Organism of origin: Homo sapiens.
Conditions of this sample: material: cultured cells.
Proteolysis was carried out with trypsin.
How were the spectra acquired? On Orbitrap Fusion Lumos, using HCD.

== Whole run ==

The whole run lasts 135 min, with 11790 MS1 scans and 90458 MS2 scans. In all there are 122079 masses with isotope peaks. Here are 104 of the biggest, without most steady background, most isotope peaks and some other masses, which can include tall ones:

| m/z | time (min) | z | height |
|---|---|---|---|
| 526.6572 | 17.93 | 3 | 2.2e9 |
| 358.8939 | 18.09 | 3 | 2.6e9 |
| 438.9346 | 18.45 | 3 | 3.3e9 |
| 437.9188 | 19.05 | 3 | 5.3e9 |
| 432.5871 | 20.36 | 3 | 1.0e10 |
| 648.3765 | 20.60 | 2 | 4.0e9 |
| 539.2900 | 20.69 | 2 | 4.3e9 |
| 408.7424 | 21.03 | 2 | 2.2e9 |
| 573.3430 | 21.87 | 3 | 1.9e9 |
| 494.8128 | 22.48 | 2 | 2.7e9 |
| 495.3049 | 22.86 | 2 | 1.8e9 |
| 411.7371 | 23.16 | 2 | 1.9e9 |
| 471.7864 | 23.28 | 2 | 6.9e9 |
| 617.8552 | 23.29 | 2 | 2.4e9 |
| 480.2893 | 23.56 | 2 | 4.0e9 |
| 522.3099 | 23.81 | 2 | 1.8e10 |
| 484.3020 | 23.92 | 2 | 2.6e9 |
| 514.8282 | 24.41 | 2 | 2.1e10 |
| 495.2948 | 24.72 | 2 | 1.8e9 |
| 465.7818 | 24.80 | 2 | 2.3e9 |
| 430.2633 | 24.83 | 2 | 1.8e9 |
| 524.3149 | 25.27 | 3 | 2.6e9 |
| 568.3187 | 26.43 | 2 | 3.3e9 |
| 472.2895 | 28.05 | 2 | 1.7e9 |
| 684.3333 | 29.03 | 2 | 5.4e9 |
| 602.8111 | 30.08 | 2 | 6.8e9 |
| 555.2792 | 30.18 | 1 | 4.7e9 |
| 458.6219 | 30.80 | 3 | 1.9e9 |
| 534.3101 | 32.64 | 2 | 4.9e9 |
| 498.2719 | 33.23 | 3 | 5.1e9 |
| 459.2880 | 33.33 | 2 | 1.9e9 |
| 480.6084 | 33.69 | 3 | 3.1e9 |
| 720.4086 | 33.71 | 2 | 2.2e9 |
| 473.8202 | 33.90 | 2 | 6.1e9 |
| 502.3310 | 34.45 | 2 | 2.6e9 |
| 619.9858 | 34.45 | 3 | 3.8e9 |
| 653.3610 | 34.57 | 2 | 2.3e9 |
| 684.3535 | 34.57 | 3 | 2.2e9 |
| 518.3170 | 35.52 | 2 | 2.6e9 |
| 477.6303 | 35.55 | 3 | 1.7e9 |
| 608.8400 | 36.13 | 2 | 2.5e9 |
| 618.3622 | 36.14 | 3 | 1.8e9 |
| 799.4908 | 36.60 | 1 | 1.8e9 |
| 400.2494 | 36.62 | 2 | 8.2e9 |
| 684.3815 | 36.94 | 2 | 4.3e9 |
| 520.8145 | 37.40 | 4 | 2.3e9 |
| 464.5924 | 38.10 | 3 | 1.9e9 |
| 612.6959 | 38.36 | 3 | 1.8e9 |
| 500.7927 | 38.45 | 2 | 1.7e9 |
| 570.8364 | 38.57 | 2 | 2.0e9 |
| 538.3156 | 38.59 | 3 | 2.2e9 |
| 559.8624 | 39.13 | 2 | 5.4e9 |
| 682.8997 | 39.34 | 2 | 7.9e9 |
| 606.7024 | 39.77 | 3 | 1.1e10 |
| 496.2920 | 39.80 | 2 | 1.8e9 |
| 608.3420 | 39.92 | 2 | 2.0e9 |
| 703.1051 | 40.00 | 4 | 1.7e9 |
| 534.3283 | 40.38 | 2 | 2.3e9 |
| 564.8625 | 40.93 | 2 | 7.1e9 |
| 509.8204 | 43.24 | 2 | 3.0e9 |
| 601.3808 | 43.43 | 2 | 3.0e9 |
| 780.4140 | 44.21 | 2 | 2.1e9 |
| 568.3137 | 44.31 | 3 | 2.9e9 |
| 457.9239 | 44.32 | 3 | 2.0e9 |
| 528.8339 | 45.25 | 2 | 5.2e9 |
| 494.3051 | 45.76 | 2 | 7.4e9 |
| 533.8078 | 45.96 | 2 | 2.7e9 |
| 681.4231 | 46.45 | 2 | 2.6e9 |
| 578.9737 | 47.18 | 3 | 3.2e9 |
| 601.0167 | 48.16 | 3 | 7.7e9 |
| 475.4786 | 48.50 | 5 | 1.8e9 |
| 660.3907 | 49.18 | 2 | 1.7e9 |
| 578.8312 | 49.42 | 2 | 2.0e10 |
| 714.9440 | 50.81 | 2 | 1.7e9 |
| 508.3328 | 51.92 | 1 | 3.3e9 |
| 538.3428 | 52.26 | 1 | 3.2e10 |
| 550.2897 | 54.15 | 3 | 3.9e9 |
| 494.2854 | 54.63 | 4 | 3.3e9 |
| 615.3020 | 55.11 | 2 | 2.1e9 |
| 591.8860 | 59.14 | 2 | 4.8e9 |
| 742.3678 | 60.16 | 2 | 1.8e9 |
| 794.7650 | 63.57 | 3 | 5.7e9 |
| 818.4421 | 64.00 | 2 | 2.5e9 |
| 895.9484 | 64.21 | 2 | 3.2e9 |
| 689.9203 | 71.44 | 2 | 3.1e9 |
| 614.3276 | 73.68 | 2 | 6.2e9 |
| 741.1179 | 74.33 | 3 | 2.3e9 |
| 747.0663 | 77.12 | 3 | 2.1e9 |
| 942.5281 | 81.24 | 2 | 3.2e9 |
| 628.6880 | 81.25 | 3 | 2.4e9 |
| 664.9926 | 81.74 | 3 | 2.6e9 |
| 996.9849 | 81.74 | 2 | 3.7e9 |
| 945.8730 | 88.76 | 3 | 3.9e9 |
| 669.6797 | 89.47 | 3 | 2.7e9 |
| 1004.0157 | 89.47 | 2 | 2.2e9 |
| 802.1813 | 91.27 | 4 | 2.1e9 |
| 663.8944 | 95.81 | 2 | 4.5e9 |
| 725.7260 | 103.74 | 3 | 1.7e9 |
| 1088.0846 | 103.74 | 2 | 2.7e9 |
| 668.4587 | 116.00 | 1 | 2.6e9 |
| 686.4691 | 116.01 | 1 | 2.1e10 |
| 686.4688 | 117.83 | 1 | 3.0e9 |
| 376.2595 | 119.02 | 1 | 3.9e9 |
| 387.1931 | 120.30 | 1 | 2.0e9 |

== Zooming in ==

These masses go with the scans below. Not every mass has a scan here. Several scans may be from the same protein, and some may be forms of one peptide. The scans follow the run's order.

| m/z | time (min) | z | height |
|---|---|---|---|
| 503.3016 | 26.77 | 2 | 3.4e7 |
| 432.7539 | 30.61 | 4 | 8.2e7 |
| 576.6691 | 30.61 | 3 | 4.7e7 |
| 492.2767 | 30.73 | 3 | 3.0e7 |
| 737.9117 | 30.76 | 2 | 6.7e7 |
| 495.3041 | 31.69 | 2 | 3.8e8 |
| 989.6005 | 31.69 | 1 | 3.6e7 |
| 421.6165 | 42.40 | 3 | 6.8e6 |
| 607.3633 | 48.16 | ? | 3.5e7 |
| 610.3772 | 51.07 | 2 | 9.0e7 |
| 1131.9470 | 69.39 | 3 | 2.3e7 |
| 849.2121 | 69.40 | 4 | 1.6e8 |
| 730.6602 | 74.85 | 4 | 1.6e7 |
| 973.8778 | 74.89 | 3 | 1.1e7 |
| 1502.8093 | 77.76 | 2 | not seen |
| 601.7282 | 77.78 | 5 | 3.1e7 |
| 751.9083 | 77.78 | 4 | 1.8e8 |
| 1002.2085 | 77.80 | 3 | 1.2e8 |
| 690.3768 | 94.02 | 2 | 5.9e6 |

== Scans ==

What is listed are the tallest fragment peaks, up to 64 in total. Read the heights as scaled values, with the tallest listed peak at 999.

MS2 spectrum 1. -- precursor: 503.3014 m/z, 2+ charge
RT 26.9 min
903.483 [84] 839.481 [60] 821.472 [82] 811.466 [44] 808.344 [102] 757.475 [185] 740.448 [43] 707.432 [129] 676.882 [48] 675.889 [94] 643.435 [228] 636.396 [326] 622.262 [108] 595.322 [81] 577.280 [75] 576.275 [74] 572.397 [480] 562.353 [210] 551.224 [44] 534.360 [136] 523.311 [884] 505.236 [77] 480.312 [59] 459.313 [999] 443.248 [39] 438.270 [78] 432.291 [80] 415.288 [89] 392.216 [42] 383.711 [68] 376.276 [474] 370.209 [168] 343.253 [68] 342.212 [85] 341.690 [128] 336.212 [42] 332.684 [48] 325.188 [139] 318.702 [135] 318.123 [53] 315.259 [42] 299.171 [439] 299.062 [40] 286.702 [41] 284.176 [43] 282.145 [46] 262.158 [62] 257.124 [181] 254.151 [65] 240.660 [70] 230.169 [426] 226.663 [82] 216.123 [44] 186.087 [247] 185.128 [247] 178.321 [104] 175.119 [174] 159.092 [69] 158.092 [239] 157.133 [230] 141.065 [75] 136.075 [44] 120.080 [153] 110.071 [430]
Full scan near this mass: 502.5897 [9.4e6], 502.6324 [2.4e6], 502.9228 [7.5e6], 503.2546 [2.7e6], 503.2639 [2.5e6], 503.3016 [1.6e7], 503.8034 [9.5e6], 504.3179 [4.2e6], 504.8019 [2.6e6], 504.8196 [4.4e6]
Fragment assignments: 157.133 is a2, 185.128 is b2, 230.169 is whole tag, 257.124 is internal ANA, 282.145 is b3-NH3, 299.171 is b3, 342.212 is a4, 370.209 is b4, 376.276 is y1, 459.313 is y2-CH4SO, 523.311 is y2, 572.397 is y3-CH4SO, 636.396 is y3, 643.435 is y4-CH4SO, 707.432 is y4, 757.475 is y5-CH4SO, 821.472 is y5
Proposed peptide: IANAIM[Oxidation]K[TMT6plex]
Chance of being right: 0.99

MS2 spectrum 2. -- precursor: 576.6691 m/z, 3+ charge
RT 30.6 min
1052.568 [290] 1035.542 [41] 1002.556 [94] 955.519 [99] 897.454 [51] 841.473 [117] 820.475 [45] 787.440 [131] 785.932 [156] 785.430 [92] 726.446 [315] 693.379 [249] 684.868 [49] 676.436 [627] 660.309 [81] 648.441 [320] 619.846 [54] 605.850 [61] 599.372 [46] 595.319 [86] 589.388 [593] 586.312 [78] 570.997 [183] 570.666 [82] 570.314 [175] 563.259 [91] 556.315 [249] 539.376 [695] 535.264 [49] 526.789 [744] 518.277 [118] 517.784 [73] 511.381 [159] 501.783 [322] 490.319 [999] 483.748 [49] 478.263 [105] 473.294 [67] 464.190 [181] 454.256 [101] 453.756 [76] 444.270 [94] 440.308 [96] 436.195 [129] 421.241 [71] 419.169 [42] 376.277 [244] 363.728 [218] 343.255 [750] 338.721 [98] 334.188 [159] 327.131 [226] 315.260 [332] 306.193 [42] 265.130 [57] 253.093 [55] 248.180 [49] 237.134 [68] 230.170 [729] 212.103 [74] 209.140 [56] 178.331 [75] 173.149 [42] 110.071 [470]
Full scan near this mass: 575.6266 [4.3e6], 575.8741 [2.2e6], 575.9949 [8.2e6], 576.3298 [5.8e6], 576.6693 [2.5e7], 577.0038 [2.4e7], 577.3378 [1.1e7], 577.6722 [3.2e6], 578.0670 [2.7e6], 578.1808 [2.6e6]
Fragment assignments: 110.071 is imm H, 209.140 is internal VH-CO, 212.103 is internal PN, 230.170 is whole tag, 237.134 is internal VH, 253.093 is internal DH, 315.260 is a1, 327.131 is internal PND, 334.188 is internal PVH, 338.721 is b4^2, 343.255 is b1, 363.728 is y4^2, 376.277 is y1, 421.241 is y5^2, 440.308 is b2, 444.270 is b6^2, 464.190 is internal HPND, 473.294 is y2-NH3, 478.263 is y6^2, 490.319 is y2, 501.783 is b7^2, 511.381 is a3, 517.784 is y7-H2O^2, 518.277 is y7-NH3^2, 526.789 is y7^2, 539.376 is b3, 563.259 is internal PNDHV, 570.314 is b8^2, 570.666 is p-H2O^3, 570.997 is p-NH3^3, 586.312 is y8-H2O^2, 589.388 is y3, 595.319 is y8^2, 619.846 is b9^2, 648.441 is a4, 660.309 is internal PVHPND, 676.436 is b4, 684.868 is y10-NH3^2, 693.379 is y10^2, 726.446 is y4, 841.473 is y5, 955.519 is y6, 1002.556 is b7, 1035.542 is y7-NH3, 1052.568 is y7
Proposed peptide: [TMT6plex]-IPVHPNDHVNK[TMT6plex]
Chance of being right: 0.99

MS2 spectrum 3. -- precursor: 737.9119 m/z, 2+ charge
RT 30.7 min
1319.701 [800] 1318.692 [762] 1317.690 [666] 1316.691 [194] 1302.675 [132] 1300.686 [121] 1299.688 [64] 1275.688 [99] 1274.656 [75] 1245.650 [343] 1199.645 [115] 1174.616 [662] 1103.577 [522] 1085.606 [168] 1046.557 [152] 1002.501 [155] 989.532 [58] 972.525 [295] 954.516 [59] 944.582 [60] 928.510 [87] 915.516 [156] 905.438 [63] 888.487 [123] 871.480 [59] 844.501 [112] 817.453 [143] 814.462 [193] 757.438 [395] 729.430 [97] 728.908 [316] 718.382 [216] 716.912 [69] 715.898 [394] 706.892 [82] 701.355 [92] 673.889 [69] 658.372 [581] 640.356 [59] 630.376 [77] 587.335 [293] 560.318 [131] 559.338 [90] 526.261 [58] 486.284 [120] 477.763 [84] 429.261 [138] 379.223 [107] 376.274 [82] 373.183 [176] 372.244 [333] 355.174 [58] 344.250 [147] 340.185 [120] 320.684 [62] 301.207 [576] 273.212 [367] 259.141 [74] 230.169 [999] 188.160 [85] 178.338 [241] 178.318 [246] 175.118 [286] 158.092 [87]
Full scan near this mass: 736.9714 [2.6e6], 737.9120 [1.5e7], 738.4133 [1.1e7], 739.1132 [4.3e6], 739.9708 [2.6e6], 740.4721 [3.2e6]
Fragment assignments: 158.092 is y1-NH3, 175.118 is y1, 230.169 is whole tag, 259.141 is y2-NH3, 273.212 is a1, 301.207 is b1, 344.250 is a2, 372.244 is b2, 373.183 is y3-NH3, 429.261 is b3, 486.284 is b4, 559.338 is a5, 560.318 is y5, 587.335 is b5, 630.376 is a6, 640.356 is b6-H2O, 658.372 is b6, 701.355 is y7-NH3, 718.382 is y7, 728.908 is p-H2O^2, 757.438 is b7, 814.462 is b8, 817.453 is y8, 888.487 is y9, 915.516 is b9, 954.516 is b10-H2O, 972.525 is b10, 989.532 is y10, 1046.557 is y11, 1085.606 is b11, 1103.577 is y12, 1174.616 is y13, 1199.645 is b12, 1300.686 is b13
Proposed peptide: [TMT6plex]-AAGGTAVGTGLNTR
Chance of being right: 0.99

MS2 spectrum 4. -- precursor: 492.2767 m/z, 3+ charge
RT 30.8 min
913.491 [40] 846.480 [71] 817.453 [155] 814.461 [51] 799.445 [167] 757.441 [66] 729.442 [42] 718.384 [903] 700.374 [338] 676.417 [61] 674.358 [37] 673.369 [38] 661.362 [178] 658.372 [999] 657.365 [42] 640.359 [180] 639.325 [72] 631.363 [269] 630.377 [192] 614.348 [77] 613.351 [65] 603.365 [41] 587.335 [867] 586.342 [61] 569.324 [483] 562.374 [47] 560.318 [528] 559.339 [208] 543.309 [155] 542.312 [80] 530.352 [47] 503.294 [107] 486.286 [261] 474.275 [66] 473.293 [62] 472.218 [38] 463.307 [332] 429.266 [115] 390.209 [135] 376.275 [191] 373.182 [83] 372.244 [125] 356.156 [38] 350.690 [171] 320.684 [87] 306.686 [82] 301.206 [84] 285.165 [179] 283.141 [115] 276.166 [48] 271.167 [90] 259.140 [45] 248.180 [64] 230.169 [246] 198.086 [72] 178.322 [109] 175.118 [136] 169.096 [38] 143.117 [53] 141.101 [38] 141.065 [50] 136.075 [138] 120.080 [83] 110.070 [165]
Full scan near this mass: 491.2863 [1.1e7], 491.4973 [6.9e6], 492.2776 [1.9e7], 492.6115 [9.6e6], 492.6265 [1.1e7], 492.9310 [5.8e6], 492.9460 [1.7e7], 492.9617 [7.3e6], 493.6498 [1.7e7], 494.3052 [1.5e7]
The same neutral mass as scan 3, in a different charge state and at about the same time. The peaks in common include scan 3's b5, b6, b7, b8, y1, y5, y7 and y8.
Fragment assignments: 175.118 is y1, 230.169 is whole tag, 259.140 is y2-NH3, 276.166 is y2, 301.206 is b1, 350.690 is y7-H2O^2, 372.244 is b2, 373.182 is y3-NH3, 390.209 is y3, 429.266 is b3, 486.286 is b4, 503.294 is y4, 559.339 is a5, 560.318 is y5, 569.324 is b5-H2O, 587.335 is b5, 630.377 is a6, 640.359 is b6-H2O, 658.372 is b6, 661.362 is y6, 700.374 is y7-H2O, 718.384 is y7, 729.442 is a7, 757.441 is b7, 799.445 is y8-H2O, 814.461 is b8, 817.453 is y8
Proposed peptide: [TMT6plex]-AAGGTAVGTGLNTR
Chance of being right: 0.99

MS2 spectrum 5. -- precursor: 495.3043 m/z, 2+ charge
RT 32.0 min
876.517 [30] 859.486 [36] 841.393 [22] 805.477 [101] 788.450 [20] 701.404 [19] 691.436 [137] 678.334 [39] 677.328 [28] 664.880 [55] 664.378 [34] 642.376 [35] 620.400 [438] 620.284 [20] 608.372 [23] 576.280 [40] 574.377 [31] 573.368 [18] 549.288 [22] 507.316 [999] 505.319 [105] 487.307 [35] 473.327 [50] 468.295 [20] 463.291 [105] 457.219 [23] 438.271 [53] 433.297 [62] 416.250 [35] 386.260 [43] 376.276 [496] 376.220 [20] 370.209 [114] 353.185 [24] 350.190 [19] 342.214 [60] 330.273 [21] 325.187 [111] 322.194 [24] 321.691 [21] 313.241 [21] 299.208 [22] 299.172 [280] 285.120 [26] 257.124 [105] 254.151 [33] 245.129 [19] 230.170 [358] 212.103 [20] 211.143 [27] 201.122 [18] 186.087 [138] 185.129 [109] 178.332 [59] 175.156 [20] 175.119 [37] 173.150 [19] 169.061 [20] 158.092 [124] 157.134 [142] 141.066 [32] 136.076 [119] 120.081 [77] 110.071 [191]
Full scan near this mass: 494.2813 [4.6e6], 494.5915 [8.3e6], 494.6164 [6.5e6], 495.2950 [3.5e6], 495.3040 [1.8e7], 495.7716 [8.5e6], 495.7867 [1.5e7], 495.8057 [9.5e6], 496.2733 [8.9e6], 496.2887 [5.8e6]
Relative to scan 1, the neutral mass is about 15.99 Da lighter. Shared peaks include scan 1's b2, b3, b4 and y1. Shifted by that mass: that scan's y2 to 507.316, y3 to 620.400, y4 to 691.436, y5 to 805.477.
Fragment assignments: 157.134 is a2, 158.092 is internal AN-CO, 185.129 is b2, 186.087 is internal AN, 230.170 is whole tag, 257.124 is internal ANA, 299.172 is b3, 342.214 is a4, 353.185 is b4-NH3, 370.209 is b4, 376.276 is y1, 507.316 is y2, 620.400 is y3, 691.436 is y4, 788.450 is y5-NH3, 805.477 is y5, 859.486 is y6-NH3, 876.517 is y6
Proposed peptide: IANAIMK[TMT6plex]
Chance of being right: 0.99

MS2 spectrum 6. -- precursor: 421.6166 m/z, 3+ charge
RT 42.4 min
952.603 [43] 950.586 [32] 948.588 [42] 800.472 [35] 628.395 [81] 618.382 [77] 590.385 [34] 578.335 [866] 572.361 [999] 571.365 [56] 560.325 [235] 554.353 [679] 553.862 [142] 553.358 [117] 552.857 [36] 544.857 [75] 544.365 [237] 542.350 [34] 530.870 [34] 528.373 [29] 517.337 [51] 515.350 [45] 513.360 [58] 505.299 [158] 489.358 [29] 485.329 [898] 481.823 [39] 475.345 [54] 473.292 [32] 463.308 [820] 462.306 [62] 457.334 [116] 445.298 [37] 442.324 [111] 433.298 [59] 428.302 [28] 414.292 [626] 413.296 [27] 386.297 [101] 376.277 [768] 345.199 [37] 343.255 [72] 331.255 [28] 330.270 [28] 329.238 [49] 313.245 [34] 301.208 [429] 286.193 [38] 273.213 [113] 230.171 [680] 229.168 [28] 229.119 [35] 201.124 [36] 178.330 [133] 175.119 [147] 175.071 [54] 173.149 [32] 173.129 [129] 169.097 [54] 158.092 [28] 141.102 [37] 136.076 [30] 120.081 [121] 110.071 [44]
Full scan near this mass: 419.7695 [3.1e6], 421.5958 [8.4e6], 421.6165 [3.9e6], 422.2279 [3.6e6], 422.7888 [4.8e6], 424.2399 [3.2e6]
Fragment assignments: 120.081 is imm F, 158.092 is y1-NH3, 175.119 is y1, 230.171 is whole tag, 273.213 is a1, 301.208 is b1, 481.823 is y6^2, 505.299 is b3, 515.350 is y2-NH3, 590.385 is a4, 618.382 is b4
Proposed peptide: [TMT6plex]-AFGILK[TMT6plex]R
Chance of being right: 0.50
Probable co-eluting peptide: [TMT6plex]-ALASIDSK[TMT6plex]/3 at m/z 421.60, with 376.277 is y1, 414.292 is b2, 463.308 is y2, 485.329 is b3, 572.361 is b4, 578.335 is y3, 800.472 is b6

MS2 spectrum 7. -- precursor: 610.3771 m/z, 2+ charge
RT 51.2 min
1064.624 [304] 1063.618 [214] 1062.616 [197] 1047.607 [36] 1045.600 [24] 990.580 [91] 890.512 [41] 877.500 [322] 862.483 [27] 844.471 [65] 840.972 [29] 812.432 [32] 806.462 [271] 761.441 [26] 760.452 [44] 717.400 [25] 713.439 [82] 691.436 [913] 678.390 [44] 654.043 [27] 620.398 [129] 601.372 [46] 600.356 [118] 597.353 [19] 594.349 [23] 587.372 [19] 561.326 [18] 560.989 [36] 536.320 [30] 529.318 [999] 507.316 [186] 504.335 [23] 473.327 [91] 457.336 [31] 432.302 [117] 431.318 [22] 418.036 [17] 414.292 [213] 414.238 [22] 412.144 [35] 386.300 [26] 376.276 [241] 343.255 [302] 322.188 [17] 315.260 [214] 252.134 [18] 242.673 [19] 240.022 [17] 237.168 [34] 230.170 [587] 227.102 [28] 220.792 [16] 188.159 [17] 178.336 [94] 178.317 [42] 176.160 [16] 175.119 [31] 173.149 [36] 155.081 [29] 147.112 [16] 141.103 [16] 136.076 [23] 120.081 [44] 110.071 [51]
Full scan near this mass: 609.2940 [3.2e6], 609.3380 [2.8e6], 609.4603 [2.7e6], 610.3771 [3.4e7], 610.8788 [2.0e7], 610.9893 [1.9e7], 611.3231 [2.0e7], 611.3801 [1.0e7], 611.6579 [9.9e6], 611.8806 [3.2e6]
Relative to scan 5, this peptide measures about 230.15 Da heavier. Shared peaks include that scan's y1, y2, y3 and y4. Moved by the same mass: that scan's b3 to 529.318, b4 to 600.356.
Fragment assignments: 230.170 is whole tag, 315.260 is a1, 343.255 is b1, 376.276 is y1, 386.300 is a2, 414.292 is b2, 507.316 is y2, 529.318 is b3, 600.356 is b4, 601.372 is p-H2O^2, 620.398 is y3, 691.436 is y4, 713.439 is b5, 806.462 is y5, 877.500 is y6
Proposed peptide: [TMT6plex]-IAN[Deamidated]AIMK[TMT6plex]
Chance of being right: 0.99

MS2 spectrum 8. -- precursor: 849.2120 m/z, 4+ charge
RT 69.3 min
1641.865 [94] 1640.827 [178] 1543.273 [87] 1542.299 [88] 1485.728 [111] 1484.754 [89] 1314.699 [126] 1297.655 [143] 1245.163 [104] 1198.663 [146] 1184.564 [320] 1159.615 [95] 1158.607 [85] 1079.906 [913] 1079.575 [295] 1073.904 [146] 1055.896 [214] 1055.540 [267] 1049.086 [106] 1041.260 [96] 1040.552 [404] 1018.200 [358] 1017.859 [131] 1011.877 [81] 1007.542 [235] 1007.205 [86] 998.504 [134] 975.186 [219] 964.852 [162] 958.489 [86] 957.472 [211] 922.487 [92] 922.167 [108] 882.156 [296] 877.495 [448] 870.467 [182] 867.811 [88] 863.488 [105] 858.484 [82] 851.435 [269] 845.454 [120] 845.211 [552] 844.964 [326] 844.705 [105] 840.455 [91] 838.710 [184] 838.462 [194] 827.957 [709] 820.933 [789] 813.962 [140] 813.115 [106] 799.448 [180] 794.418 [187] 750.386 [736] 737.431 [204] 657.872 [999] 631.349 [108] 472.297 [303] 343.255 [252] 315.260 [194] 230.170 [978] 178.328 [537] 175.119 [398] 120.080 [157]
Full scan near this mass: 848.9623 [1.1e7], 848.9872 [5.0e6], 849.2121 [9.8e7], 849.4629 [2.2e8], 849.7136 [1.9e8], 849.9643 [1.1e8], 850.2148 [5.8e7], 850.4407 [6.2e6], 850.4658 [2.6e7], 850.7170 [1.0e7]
Fragment assignments: 120.080 is imm F, 175.119 is y1, 230.170 is whole tag, 315.260 is a1, 343.255 is b1, 472.297 is b2, 631.349 is y6, 657.872 is y9^2, 737.431 is y15^3, 750.386 is b4, 794.418 is y7, 799.448 is y17^3, 813.115 is b15^3, 820.933 is y12^2, 827.957 is b10^2, 844.705 is p-H2O^4, 844.964 is p-NH3^4, 845.211 is p-NH3^4 isotope, 845.454 is p-NH3^4 2nd isotope, 851.435 is b5, 870.467 is y13^2, 877.495 is b11^2, 882.156 is y19^3, 957.472 is y8, 998.504 is b6, 1007.205 is b20^3, 1007.542 is b20^3 isotope, 1017.859 is y22^3, 1018.200 is y22^3 isotope, 1040.552 is b14^2, 1049.086 is y14^2, 1073.904 is b22^3, 1184.564 is b8, 1198.663 is y17^2, 1297.655 is b9
Proposed peptide: [TMT6plex]-IEYDTFGELK[TMT6plex]VPNDK[TMT6plex]YYGAQTVR
Chance of being right: 0.99

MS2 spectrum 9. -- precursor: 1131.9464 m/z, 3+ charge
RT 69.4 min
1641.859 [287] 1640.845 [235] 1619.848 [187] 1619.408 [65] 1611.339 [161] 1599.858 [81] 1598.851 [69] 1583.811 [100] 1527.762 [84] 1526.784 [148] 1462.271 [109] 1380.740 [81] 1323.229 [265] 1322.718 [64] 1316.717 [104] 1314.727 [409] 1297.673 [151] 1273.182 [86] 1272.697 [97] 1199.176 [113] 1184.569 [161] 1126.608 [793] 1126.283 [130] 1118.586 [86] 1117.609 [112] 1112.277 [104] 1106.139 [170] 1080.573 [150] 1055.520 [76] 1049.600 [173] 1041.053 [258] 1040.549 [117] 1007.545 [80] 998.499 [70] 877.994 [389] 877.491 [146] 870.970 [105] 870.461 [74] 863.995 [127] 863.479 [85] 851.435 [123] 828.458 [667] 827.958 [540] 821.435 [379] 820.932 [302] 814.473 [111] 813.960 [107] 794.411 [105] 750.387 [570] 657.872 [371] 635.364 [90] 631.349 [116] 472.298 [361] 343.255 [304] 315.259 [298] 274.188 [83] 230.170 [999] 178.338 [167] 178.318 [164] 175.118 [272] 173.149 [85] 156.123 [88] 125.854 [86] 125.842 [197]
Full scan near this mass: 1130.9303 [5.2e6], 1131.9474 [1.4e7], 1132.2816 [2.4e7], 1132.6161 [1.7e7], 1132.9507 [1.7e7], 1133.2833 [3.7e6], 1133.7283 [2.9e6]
Same neutral mass as scan 8, at another charge and at about the same time. The peaks in common include that scan's b11^2, b14^2, y1, y6, y7, y9^2, y12^2 and y13^2.
Fragment assignments: 175.118 is y1, 230.170 is whole tag, 274.188 is y2, 315.259 is a1, 343.255 is b1, 472.298 is b2, 631.349 is y6, 635.364 is b3, 657.872 is y9^2, 750.387 is b4, 794.411 is y7, 820.932 is y12^2, 821.435 is y12^2 isotope, 827.958 is b10^2, 828.458 is b10^2 isotope, 851.435 is b5, 870.461 is y13^2, 870.970 is y13^2 isotope, 877.491 is b11^2, 998.499 is b6, 1040.549 is b14^2, 1041.053 is b14^2 isotope, 1055.520 is b7, 1126.283 is p-NH3^3, 1184.569 is b8, 1297.673 is b9, 1314.727 is y9, 1322.718 is y19^2, 1526.784 is y11-NH3, 1640.845 is y12, 1641.859 is y12 isotope
Proposed peptide: [TMT6plex]-IEYDTFGELK[TMT6plex]VPNDK[TMT6plex]YYGAQTVR
Chance of being right: 0.99

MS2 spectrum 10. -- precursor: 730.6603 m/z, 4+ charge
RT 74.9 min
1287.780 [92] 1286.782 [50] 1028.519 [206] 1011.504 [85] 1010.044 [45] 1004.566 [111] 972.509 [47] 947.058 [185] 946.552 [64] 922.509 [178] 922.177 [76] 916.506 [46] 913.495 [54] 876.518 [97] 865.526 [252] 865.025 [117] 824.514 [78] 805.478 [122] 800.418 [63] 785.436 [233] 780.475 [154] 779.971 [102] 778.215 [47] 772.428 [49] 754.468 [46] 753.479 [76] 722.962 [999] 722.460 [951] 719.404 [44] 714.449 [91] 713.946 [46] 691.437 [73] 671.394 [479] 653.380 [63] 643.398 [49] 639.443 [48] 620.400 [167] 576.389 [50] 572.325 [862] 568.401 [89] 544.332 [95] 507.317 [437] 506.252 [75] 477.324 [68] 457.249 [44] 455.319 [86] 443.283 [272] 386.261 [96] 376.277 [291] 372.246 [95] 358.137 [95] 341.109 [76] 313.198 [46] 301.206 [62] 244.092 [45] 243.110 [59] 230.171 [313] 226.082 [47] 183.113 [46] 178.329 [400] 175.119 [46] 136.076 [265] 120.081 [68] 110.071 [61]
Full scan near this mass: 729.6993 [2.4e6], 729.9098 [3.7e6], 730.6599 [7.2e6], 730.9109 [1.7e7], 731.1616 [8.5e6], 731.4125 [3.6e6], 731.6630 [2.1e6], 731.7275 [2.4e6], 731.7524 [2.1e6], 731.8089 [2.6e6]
Against scan 5, this peptide measures about 1930.02 Da heavier. Recurring here: that scan's y1, y2, y3, y4, y5 and y6.
Fragment assignments: 136.076 is imm Y, 230.171 is whole tag, 243.110 is internal NQ, 244.092 is internal QD, 301.206 is b1, 358.137 is internal NQD, 372.246 is b2, 376.277 is y1, 443.283 is b3, 455.319 is internal PK[TMT6plex], 507.317 is y2, 544.332 is a4, 568.401 is internal PK[TMT6plex]I, 572.325 is b4, 620.400 is y3, 639.443 is internal PK[TMT6plex]IA, 643.398 is a5, 653.380 is b5-H2O, 671.394 is b5, 691.437 is y4, 713.946 is y9-NH3^2, 722.460 is y9^2, 722.962 is y9^2 isotope, 753.479 is internal PK[TMT6plex]IAN, 779.971 is y10^2, 780.475 is y10^2 isotope, 785.436 is b6, 805.478 is y5, 824.514 is internal PK[TMT6plex]IANA, 865.025 is y12^2, 876.518 is y6, 913.495 is b7, 946.552 is y13^2, 1011.504 is b8-NH3, 1028.519 is b8
Proposed peptide: [TMT6plex]-AAAEVNQDYGLDPK[TMT6plex]IANAIMK[TMT6plex]
Chance of being right: 0.99

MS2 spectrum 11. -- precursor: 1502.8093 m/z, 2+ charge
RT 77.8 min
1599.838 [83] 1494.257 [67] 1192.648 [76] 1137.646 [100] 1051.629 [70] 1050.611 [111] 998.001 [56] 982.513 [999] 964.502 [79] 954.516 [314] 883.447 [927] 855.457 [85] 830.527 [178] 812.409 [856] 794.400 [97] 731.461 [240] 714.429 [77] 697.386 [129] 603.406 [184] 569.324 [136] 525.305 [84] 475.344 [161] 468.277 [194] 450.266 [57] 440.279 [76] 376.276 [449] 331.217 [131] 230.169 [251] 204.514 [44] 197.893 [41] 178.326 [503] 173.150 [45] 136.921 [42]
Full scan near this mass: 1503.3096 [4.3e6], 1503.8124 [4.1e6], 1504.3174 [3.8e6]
Fragment assignments: 230.169 is whole tag, 331.217 is b1, 376.276 is y1, 440.279 is a2, 450.266 is b2-H2O, 468.277 is b2, 475.344 is y2, 569.324 is b3, 603.406 is y3, 697.386 is b4, 714.429 is y4-NH3, 731.461 is y4, 794.400 is b5-H2O, 812.409 is b5, 830.527 is y5, 855.457 is a6, 883.447 is b6, 954.516 is y15-H2O^2, 964.502 is b7-H2O, 982.513 is b7, 998.001 is b17-NH3^2, 1050.611 is y7, 1137.646 is y8, 1192.648 is b9
Proposed peptide: [TMT6plex]-THTQDAVPLTLGQEFSGYVQQVK[TMT6plex]
Chance of being right: 0.99

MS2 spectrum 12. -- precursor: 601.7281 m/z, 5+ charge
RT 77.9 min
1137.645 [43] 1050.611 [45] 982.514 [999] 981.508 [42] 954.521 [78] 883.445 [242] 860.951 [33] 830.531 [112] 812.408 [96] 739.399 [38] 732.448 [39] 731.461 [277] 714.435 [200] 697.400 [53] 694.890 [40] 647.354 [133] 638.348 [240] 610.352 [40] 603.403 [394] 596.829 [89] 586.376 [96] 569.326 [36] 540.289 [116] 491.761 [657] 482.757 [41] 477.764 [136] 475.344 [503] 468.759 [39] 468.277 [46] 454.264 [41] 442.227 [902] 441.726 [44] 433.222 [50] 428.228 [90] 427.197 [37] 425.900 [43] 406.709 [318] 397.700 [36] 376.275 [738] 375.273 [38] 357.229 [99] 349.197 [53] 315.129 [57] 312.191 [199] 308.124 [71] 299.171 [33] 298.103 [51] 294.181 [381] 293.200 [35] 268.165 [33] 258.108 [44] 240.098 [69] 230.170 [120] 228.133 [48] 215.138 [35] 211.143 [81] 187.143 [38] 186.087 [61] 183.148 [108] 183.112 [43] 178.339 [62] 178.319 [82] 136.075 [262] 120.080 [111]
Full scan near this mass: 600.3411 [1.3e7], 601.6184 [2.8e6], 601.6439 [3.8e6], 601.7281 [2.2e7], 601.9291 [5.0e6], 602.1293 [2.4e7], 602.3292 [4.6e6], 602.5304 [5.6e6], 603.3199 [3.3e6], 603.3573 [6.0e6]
Same neutral mass as scan 11, at another charge and at about the same time. Recurring here: scan 11's b7, y1, y2, y3, y4, y5, y7 and y8.
Fragment assignments: 120.080 is imm F, 136.075 is imm Y, 183.148 is internal PL-CO, 186.087 is internal GQ, 187.143 is internal LT-CO, 211.143 is internal PL, 215.138 is internal LT, 228.133 is internal VQ, 230.170 is whole tag, 240.098 is internal QE-H2O, 258.108 is internal QE, 268.165 is internal AVP, 294.181 is internal PLT-H2O, 299.171 is internal LGQ, 308.124 is internal SGY, 312.191 is internal PLT, 315.129 is internal QDA, 349.197 is b4^2, 376.275 is y1, 397.700 is b5-H2O^2, 406.709 is b5^2, 433.222 is b6-H2O^2, 442.227 is b6^2, 468.277 is b2, 475.344 is y2, 482.757 is b7-H2O^2, 491.761 is b7^2, 540.289 is b8^2, 569.326 is b3, 586.376 is y3-NH3, 596.829 is b9^2, 603.403 is y3, 610.352 is internal PLTLGQ, 638.348 is b10-H2O^2, 647.354 is b10^2, 694.890 is b11-H2O^2, 714.435 is y4-NH3, 731.461 is y4, 812.408 is b5, 830.531 is y5, 860.951 is b14^2, 883.445 is b6, 954.521 is y15-H2O^2, 982.514 is b7, 1050.611 is y7, 1137.645 is y8
Proposed peptide: [TMT6plex]-THTQDAVPLTLGQEFSGYVQQVK[TMT6plex]
Chance of being right: 0.99

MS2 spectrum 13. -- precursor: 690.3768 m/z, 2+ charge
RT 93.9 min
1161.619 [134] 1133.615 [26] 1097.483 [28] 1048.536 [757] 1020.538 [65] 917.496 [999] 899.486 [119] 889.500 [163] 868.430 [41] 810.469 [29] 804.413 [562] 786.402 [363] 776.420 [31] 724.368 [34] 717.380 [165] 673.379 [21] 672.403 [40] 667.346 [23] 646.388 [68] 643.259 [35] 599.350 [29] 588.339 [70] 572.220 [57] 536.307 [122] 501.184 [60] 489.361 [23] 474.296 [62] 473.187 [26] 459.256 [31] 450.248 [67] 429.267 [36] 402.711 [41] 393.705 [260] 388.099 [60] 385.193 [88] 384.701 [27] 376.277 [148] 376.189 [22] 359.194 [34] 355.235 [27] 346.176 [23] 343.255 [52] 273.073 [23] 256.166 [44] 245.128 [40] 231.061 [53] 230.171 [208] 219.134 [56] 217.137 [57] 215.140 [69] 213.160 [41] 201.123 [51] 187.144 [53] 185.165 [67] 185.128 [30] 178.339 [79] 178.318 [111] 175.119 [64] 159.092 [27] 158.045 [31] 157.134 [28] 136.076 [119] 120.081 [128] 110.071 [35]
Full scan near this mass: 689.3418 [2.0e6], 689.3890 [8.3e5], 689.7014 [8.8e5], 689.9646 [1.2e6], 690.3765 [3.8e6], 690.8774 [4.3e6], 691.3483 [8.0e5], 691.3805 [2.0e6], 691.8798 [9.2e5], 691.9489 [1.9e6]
Fragment assignments: 185.165 is internal LV-CO, 201.123 is y2-H2O, 213.160 is internal LV, 219.134 is y2, 230.171 is whole tag, 343.255 is b1, 474.296 is b2, 588.339 is b3, 717.380 is b4, 776.420 is a5, 786.402 is b5-H2O, 804.413 is b5, 889.500 is a6, 899.486 is b6-H2O, 917.496 is b6, 1020.538 is a7, 1048.536 is b7, 1161.619 is b8
Proposed peptide: [TMT6plex]-LMNESLMLVT
Chance of being right: 0.99

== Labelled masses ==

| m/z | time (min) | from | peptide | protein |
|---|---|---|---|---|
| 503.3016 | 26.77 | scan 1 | IANAIM[Oxidation]K[TMT6plex] | FH |
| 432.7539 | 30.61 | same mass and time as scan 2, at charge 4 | [TMT6plex]-IPVHPNDHVNK[TMT6plex] | FH |
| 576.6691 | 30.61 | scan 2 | [TMT6plex]-IPVHPNDHVNK[TMT6plex] | FH |
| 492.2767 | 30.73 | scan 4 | [TMT6plex]-AAGGTAVGTGLNTR | FH |
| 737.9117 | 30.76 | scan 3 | [TMT6plex]-AAGGTAVGTGLNTR | FH |
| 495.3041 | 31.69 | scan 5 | IANAIMK[TMT6plex] | FH |
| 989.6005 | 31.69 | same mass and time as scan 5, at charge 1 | IANAIMK[TMT6plex] | FH |
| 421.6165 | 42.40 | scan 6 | [TMT6plex]-AFGILK[TMT6plex]R (uncertain) | FH, if the peptide is right |
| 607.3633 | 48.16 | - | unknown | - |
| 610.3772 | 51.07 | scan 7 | [TMT6plex]-IAN[Deamidated]AIMK[TMT6plex] | FH |
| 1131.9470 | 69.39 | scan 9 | [TMT6plex]-IEYDTFGELK[TMT6plex]VPNDK[TMT6plex]YYGAQTVR | FH |
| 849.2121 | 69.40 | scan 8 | [TMT6plex]-IEYDTFGELK[TMT6plex]VPNDK[TMT6plex]YYGAQTVR | FH |
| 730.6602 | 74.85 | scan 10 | [TMT6plex]-AAAEVNQDYGLDPK[TMT6plex]IANAIMK[TMT6plex] | FH |
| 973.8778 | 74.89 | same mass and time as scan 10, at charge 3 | [TMT6plex]-AAAEVNQDYGLDPK[TMT6plex]IANAIMK[TMT6plex] | FH |
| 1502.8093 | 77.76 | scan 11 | [TMT6plex]-THTQDAVPLTLGQEFSGYVQQVK[TMT6plex] | FH |
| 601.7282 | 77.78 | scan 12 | [TMT6plex]-THTQDAVPLTLGQEFSGYVQQVK[TMT6plex] | FH |
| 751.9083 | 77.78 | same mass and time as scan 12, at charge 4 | [TMT6plex]-THTQDAVPLTLGQEFSGYVQQVK[TMT6plex] | FH |
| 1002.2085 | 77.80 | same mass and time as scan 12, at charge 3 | [TMT6plex]-THTQDAVPLTLGQEFSGYVQQVK[TMT6plex] | FH |
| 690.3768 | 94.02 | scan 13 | [TMT6plex]-LMNESLMLVT | FH |

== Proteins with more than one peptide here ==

- Scans 1, 2, 3, 4, 5, 7, 8, 9, 10, 11, 12 and 13: 7 peptides of Fumarate hydratase, mitochondrial (FH, P07954). These scans cover residues 52-74, 102-122, 173-183, 234-256, 273-286 and 448-457 of its 510 residues. Scan 6 may belong here too.